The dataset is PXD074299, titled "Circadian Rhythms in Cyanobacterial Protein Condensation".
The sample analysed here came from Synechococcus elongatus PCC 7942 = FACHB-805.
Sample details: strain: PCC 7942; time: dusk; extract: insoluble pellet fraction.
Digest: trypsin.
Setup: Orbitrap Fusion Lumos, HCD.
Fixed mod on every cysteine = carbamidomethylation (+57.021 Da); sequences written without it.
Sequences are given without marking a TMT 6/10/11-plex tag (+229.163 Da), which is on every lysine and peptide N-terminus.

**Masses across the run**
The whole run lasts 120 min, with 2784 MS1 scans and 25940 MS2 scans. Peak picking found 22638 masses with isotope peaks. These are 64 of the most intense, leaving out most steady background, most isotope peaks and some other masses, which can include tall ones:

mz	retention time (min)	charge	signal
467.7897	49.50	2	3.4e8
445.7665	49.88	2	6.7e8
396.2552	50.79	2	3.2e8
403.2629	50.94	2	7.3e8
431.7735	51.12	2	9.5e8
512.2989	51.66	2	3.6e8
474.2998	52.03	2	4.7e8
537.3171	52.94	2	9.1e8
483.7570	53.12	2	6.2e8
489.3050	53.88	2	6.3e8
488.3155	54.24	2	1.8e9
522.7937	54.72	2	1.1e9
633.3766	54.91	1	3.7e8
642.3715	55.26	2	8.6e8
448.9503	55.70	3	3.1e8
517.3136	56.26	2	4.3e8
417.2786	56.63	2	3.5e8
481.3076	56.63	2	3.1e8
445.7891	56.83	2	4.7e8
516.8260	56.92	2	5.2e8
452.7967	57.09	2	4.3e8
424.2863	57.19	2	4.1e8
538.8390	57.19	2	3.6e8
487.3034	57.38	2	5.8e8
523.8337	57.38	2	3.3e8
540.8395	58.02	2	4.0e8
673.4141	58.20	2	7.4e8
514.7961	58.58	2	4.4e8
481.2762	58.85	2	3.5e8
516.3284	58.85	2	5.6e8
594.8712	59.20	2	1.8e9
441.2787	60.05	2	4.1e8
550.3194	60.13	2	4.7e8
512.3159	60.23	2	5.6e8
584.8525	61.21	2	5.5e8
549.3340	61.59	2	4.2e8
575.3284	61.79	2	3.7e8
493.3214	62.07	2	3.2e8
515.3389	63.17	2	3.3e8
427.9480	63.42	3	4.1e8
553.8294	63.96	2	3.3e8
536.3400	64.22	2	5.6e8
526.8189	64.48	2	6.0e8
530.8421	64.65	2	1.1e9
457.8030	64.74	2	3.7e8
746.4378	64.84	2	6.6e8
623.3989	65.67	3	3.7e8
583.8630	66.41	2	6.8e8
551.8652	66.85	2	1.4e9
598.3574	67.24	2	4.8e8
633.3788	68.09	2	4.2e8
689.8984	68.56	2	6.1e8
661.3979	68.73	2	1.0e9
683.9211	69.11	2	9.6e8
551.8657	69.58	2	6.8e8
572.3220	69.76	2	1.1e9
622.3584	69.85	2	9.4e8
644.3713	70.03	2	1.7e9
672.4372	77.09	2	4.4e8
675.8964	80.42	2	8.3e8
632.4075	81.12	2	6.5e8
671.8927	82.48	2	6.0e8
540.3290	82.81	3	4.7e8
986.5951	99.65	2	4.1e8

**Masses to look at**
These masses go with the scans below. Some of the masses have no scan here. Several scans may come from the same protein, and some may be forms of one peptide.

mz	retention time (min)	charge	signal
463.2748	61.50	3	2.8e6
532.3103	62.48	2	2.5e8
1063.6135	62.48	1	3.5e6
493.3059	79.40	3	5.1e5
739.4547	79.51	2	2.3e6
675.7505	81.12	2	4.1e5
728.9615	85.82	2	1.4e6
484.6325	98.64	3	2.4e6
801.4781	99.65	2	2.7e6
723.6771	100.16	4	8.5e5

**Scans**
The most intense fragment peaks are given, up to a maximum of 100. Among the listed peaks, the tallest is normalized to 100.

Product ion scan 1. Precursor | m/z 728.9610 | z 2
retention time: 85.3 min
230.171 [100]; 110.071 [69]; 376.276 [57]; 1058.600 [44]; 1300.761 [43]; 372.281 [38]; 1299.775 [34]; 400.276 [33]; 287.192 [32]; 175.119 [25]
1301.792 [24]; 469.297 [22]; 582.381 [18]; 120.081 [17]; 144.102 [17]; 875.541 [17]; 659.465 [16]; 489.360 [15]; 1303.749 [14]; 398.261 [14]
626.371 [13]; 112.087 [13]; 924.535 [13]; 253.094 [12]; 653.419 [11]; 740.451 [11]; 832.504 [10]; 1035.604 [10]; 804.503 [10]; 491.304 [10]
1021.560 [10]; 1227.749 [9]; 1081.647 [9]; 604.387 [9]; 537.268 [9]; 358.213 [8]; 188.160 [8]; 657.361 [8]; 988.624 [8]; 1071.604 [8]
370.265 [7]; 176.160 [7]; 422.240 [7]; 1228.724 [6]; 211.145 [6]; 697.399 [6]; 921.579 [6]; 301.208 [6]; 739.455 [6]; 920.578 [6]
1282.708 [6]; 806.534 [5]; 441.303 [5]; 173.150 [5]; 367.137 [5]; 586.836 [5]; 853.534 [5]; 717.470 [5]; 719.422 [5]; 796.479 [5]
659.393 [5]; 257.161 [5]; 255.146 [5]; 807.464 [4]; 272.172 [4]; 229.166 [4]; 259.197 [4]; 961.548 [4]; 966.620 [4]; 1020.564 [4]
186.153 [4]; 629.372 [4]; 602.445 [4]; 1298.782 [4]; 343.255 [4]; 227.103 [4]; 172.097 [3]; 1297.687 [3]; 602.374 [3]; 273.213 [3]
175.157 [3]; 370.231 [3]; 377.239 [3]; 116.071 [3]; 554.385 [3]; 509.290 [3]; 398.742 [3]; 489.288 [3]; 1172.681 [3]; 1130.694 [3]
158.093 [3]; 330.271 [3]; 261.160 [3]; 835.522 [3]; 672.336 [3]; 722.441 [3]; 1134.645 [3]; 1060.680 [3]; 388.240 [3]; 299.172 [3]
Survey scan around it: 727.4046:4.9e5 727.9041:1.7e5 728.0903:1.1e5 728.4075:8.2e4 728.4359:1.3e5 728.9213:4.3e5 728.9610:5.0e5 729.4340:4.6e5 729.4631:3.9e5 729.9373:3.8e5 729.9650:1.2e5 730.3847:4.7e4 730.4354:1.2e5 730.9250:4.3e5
Fragment ions: y1 +K 376.276, y2 +D 491.304, y3 +L 604.387, y4 +L 717.470, y5 +S 804.503, y6 +A 875.541, y7 +I 988.624, y9 +AA 1130.694, b2 +PA 398.261, b3 +A 469.297, b4 +I 582.381, b5 +A 653.419, b6 +S 740.451, b7 +L 853.534, b8 +L 966.620, b9 +D 1081.647, b6-H2O 722.441, b7-H2O 835.522, a2 370.265, a3 441.303, a4 554.385, intact tag 230.171
Ranked matches:
#1 PAAIASLLDK [99%]

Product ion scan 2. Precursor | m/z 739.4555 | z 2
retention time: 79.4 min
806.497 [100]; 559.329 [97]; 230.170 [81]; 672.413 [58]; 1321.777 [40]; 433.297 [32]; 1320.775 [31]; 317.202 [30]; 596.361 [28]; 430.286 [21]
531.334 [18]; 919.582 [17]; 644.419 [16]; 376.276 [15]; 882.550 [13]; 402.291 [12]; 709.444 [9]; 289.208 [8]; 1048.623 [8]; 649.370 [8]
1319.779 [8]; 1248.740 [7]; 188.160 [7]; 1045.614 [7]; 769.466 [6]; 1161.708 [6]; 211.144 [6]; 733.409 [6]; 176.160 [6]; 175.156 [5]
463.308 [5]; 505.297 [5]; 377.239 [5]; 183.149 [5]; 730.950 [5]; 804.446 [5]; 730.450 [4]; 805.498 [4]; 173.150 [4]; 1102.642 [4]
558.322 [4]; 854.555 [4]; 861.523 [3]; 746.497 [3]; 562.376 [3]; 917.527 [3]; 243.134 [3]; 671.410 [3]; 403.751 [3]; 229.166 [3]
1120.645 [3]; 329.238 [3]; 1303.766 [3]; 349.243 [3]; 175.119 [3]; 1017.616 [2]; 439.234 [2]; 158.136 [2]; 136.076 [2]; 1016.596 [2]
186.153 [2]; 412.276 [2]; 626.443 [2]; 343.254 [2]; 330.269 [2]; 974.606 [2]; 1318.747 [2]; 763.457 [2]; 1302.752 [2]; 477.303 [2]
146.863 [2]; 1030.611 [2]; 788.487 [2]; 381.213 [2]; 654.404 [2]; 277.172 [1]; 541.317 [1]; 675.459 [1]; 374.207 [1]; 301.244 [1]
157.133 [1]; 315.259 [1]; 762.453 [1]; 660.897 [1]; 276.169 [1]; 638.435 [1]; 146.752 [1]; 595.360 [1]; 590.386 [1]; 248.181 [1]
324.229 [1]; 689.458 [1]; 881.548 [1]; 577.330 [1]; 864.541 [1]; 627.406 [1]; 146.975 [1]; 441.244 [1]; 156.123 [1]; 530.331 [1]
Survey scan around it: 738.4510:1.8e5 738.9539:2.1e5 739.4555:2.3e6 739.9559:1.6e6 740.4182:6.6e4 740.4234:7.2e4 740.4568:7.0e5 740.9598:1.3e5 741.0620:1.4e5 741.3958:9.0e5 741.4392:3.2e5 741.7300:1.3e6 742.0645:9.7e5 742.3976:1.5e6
Fragment ions: y1 +K 376.276, y2 +G 433.297, y3 +Y 596.361, y4 +L 709.444, y5 +P 806.497, y5++ 403.751, y6 +L 919.582, y7 +E 1048.623, y8 +L 1161.708, b1 +S 317.202, b2 +L 430.286, b3 +E 559.329, b4 +L 672.413, b5 +P 769.466, b6 +L 882.550, b7 +Y 1045.614, b8 +G 1102.642, y7-H2O 1030.611, b2-H2O 412.276, b3-H2O 541.317, b4-H2O 654.404, b6-H2O 864.541, a1 289.208, a2 402.291, a3 531.334, a4 644.419, a6 854.555, a7 1017.616, prec-H2O++ 730.450, internal-LP-CO 183.149, internal-LP 211.144, internal-LE 243.134, internal-LPL 324.229, internal-PLY 374.207, imm Y 136.076, intact tag 230.170, prec-H2O++ iso1 730.950
Ranked matches:
#1 SLELPLYGK [99%]

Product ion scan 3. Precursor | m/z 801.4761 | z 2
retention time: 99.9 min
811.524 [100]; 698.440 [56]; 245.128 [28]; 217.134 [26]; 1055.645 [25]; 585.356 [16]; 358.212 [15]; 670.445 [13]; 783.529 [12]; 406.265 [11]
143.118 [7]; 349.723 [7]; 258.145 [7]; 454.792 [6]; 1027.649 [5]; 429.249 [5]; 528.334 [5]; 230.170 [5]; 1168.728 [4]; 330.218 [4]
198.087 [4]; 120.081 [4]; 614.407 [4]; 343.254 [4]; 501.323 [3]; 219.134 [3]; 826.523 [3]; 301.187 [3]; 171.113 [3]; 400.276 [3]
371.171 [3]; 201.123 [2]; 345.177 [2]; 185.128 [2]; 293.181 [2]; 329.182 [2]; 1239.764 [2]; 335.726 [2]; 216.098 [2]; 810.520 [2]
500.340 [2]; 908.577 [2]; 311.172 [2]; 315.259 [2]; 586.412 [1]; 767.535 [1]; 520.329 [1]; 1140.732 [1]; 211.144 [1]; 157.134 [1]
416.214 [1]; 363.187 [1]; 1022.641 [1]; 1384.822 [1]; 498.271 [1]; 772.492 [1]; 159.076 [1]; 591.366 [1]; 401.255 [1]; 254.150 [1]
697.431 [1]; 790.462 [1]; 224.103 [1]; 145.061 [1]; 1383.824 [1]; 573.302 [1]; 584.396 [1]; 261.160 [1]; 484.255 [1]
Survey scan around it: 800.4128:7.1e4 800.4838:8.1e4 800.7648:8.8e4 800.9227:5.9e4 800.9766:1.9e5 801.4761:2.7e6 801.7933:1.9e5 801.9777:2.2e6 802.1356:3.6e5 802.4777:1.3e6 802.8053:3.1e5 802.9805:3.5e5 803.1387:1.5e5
Fragment ions: y2 +LS 219.134, y4 +SG 363.187, b1 +L 343.254, b2 +G 400.276, b3 +Q 528.334, b4 +G 585.356, b5 +L 698.440, b6 +L 811.524, b7 +P 908.577, b8 +F 1055.645, b9 +L 1168.728, b10 +A 1239.764, b12 +SG 1383.824, y2-H2O 201.123, y3-H2O 258.145, y4-H2O 345.177, y5-H2O 416.214, a1 315.259, a3 500.340, a5 670.445, a6 783.529, a8 1027.649, a9 1140.732, internal-GL-CO 143.118, internal-SG 145.061, internal-LA-CO 157.134, internal-AS 159.076, internal-GL 171.113, internal-LA 185.128, internal-ASG-H2O 198.087, internal-LP 211.144, internal-ASG 216.098, internal-PF-CO 217.134, internal-PF 245.128, internal-FL 261.160, internal-LASG 329.182, internal-LPF 358.212, internal-PFLA 429.249, internal-PFLASG 573.302, imm F 120.081, intact tag 230.170, b12 iso1 1384.822
Ranked matches:
#1 LGQGLLPFLASGLS [99%]

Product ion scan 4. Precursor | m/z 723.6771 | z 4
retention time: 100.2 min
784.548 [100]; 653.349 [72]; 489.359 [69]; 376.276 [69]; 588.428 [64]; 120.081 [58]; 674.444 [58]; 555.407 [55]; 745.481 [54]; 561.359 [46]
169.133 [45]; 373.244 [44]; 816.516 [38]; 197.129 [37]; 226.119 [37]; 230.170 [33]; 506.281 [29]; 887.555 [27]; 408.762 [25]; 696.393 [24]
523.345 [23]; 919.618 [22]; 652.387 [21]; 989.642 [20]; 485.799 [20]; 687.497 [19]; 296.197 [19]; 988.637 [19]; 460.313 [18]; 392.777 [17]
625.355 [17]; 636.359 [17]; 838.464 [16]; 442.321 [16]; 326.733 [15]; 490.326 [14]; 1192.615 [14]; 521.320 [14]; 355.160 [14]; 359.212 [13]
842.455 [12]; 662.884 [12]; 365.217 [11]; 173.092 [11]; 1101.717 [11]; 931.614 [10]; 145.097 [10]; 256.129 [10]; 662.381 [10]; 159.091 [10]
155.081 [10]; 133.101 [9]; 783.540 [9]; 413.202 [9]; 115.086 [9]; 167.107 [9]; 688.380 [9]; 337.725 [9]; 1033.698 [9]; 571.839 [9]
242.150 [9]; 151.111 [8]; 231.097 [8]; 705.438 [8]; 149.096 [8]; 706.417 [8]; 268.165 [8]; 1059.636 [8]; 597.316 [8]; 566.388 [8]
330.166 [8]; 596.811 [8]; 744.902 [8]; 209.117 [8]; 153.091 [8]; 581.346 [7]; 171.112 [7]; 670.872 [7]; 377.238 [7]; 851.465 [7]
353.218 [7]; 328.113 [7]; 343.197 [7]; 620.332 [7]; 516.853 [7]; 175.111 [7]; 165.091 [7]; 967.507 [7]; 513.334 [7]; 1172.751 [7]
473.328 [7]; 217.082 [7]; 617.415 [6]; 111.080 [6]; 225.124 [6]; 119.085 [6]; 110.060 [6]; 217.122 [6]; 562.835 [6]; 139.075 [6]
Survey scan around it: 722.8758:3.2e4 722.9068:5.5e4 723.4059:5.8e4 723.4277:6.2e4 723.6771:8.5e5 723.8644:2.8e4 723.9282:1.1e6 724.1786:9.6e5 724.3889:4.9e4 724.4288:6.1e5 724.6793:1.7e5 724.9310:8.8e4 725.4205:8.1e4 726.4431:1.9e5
Fragment ions: y1 +K 376.276, y2 +L 489.359, y3 +V 588.428, y4 +V 687.497, y5 +P 784.548, y5++ 392.777, y6 +F 931.614, y8 +LG 1101.717, y9 +A 1172.751, b1 +F 377.238, b2 +L 490.326, b3 +A 561.359, b4 +I 674.444, b5 +A 745.481, b6 +A 816.516, b7 +A 887.555, b9 +TA 1059.636, internal-ALG 242.150, internal-PVV 296.197, internal-SEL 330.166, internal-TALG 343.197, imm F 120.081, intact tag 230.170
Ranked matches:
#1 FLAIAAATATESELTALGFPVVLK [99%]

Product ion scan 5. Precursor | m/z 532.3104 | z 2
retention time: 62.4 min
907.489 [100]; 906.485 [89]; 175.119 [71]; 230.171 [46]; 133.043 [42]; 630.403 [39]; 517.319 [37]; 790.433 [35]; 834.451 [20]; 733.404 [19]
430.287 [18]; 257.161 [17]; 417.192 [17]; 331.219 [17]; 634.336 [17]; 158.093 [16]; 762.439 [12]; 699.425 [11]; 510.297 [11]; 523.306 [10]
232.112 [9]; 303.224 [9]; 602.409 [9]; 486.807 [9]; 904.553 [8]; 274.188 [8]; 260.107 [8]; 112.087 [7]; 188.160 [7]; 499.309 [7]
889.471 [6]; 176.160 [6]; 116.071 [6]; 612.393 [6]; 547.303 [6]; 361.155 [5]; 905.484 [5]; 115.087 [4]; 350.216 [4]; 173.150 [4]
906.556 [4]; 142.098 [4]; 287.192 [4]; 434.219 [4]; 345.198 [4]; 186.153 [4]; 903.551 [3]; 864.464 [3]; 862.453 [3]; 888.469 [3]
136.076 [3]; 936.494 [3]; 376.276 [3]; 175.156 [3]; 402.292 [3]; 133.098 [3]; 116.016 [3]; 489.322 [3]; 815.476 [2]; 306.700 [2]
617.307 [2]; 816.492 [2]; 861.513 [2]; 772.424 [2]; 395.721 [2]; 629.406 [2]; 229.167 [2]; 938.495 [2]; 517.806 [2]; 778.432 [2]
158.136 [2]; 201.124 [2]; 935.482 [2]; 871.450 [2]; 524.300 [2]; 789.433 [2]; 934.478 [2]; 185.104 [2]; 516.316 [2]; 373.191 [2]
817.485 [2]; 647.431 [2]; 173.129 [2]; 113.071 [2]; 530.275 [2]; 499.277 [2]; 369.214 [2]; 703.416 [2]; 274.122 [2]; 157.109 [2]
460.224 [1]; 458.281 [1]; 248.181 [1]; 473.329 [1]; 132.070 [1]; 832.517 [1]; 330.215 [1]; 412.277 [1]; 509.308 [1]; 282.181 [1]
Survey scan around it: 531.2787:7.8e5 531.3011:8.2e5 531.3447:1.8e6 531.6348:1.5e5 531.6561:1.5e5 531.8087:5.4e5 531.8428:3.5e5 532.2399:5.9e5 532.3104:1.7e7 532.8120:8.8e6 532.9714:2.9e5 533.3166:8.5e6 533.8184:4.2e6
Fragment ions: y1 +R 175.119, y2 +V 274.188, y3 +C 434.219, y4 +L 547.303, y5 +S 634.336, y6 +V 733.404, b1 +T 331.219, b2 +V 430.287, b3 +S 517.319, b4 +L 630.403, b5 +C 790.433, y1-H2O 157.109, y1-NH3 158.093, y2-NH3 257.161, y3-NH3 417.192, y4-NH3 530.275, y5-NH3 617.307, b2-H2O 412.277, b3-H2O 499.309, b4-H2O 612.393, b5-H2O 772.424, a1 303.224, a2 402.292, a3 489.322, a4 602.409, a5 762.439, prec-H2O++ 523.306, internal-SL-CO 173.129, internal-SL 201.124, internal-CV-CO 232.112, internal-CV 260.107, internal-LC 274.122, internal-SLC 361.155, internal-LCV 373.191, internal-VSLC 460.224, imm R-NH3 112.087, imm C(cam) 133.043, intact tag 230.171
Ranked matches:
#1 TVSLCVR [99%]

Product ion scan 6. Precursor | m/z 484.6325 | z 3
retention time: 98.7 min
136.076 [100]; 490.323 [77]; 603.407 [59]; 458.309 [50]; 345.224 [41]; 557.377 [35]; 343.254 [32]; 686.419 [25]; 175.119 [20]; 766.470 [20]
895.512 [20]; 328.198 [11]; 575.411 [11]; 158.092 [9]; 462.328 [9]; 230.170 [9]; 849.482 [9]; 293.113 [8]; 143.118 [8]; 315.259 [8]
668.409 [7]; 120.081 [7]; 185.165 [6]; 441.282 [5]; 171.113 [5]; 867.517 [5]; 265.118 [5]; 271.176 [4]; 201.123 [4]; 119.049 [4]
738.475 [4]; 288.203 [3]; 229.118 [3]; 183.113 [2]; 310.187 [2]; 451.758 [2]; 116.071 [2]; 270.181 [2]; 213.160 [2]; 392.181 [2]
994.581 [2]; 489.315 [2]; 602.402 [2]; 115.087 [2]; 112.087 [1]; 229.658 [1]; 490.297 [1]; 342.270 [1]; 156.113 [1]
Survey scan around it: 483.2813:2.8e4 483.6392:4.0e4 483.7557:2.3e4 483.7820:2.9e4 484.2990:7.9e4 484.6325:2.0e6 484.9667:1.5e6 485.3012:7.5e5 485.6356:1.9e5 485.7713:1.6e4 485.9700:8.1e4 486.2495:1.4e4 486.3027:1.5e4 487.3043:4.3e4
Fragment ions: y1 +R 175.119, y2 +L 288.203, y3 +G 345.224, y4 +I 458.309, y4++ 229.658, y5 +V 557.377, y6 +E 686.419, y7 +Y 849.482, b1 +L 343.254, b2 +F 490.323, b3 +I 603.407, b4 +Y 766.470, b5 +E 895.512, b6 +V 994.581, y1-NH3 158.092, y2-NH3 271.176, y3-NH3 328.198, y4-NH3 441.282, y6-H2O 668.409, a1 315.259, a2 462.328, a3 575.411, a4 738.475, a5 867.517, internal-IG-CO 143.118, internal-IG 171.113, internal-VI-CO 185.165, internal-EV-CO 201.123, internal-VI 213.160, internal-EV 229.118, internal-YE-CO 265.118, internal-VIG 270.181, internal-YE 293.113, internal-YEV 392.181, imm R-NH3 112.087, imm F 120.081, imm Y 136.076, intact tag 230.170
Ranked matches:
#1 LFIYEVIGLR [99%]

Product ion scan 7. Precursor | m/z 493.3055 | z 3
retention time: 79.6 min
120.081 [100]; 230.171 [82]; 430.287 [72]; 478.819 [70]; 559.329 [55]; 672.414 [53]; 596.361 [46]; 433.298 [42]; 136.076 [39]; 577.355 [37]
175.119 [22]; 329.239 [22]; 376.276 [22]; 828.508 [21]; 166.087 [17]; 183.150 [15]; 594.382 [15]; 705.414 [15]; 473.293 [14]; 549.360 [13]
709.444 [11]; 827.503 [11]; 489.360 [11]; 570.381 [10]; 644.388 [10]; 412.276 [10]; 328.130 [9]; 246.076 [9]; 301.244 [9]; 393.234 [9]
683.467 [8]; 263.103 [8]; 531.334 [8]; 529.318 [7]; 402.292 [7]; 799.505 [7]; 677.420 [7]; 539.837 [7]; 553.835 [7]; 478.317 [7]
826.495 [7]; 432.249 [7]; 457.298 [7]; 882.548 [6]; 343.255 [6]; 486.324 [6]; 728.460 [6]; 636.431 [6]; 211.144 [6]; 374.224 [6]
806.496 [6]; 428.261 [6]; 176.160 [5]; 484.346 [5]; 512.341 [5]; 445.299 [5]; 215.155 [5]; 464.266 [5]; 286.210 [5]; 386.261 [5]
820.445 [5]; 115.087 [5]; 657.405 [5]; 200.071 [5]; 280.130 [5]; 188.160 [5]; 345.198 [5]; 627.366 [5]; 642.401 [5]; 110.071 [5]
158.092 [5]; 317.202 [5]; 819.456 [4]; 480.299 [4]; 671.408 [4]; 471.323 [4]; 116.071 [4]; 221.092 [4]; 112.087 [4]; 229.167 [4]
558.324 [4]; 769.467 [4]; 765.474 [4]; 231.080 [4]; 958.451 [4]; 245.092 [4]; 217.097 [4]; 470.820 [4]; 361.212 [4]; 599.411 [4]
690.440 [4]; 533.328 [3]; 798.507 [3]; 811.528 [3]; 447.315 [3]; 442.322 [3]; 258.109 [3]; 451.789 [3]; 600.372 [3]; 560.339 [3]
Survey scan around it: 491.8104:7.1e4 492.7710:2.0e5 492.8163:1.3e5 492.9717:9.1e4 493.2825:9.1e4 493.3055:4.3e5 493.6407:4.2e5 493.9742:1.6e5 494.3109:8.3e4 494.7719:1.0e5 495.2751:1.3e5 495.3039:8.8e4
The same neutral mass as scan 2, at another charge and at about the same time. Recurring here: that scan's b4, b5, b6, y1, y2, y3, y4 and y5.
Fragment ions: y1 +K 376.276, y2 +G 433.298, y3 +Y 596.361, y4 +L 709.444, y5 +P 806.496, b1 +S 317.202, b2 +L 430.287, b3 +E 559.329, b4 +L 672.414, b5 +P 769.467, b6 +L 882.548, b2-H2O 412.276, a2 402.292, a3 531.334, imm Y 136.076, intact tag 230.171, b3 iso1 560.339
Ranked matches:
#1 SLELPLYGK [99%]

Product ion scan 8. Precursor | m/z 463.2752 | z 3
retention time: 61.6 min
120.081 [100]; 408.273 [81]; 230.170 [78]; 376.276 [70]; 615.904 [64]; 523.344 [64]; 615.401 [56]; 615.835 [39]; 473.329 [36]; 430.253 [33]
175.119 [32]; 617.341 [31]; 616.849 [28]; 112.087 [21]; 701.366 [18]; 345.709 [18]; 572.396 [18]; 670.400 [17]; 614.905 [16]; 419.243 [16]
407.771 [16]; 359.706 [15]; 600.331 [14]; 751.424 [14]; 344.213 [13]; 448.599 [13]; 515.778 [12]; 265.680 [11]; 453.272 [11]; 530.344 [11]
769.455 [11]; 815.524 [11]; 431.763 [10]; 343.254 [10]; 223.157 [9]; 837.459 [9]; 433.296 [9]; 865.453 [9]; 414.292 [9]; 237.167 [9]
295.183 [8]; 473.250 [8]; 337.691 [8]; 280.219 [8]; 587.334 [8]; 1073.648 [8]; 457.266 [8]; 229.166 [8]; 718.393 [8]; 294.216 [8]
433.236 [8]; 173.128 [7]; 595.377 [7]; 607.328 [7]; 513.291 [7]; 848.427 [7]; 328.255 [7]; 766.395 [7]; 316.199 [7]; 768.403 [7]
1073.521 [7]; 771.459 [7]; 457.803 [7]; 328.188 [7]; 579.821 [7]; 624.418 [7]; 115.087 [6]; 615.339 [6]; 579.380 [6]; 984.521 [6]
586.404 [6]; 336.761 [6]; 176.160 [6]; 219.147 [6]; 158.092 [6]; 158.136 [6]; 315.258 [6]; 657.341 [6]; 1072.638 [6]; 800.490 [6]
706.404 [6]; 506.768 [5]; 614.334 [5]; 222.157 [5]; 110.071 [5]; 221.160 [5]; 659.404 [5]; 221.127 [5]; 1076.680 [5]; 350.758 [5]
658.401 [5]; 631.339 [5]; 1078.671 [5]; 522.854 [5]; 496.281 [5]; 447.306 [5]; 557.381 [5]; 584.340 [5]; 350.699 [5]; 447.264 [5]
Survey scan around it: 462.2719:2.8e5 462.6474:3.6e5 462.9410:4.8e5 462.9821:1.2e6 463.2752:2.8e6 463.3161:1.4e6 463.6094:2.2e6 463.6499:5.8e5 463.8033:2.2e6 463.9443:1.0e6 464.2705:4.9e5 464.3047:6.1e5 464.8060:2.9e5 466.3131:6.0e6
Fragment ions: y1 +K 376.276, y2 +F 523.344, y3 +F 670.400, y4 +T 771.459, b3 +RSG 530.344, b4 +S 617.341, b5 +T 718.393, b5++ 359.706, b6 +F 865.453, b6++ 433.236, b7++ +F 506.768, y7-H2O 984.521, b3-NH3 513.291, b4-NH3 600.331, b5-NH3 701.366, b5-H2O++ 350.699, b6-NH3 848.427, a6 837.459, prec-H2O+++ 457.266, imm R-NH3 112.087, imm F 120.081, intact tag 230.170
Ranked matches:
#1 RSGSTFFK [99%]

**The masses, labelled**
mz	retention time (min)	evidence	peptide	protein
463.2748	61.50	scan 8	RSGSTFFK	Ferredoxin--NADP reductase (Q31PL1)
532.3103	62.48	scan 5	TVSLCVR	Ferredoxin--NADP reductase (Q31PL1)
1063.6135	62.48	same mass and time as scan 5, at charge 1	TVSLCVR	Ferredoxin--NADP reductase (Q31PL1)
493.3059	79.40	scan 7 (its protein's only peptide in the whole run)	SLELPLYGK	Deoxyribodipyrimidine photolyase-related protein (Q31P18) (rests on one peptide)
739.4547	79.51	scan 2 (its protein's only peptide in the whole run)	SLELPLYGK	Deoxyribodipyrimidine photolyase-related protein (Q31P18) (rests on one peptide)
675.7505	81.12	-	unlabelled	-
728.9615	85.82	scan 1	PAAIASLLDK	purK
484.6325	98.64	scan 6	LFIYEVIGLR	Ferredoxin--NADP reductase (Q31PL1)
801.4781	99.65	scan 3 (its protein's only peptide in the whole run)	LGQGLLPFLASGLS	hliA (rests on one peptide)
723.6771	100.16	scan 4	FLAIAAATATESELTALGFPVVLK	purK

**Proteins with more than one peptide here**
- Scans 1 and 4: 2 peptides of N5-carboxyaminoimidazole ribonucleotide synthase (purK, Q54975). These scans cover residues 100-109 and 126-149 of its 395 residues.
- Scans 5, 6 and 8: 3 peptides of Ferredoxin--NADP reductase (Synpcc7942_0978, Q31PL1). These scans cover residues 19-28, 41-48 and 195-201 of its 403 residues.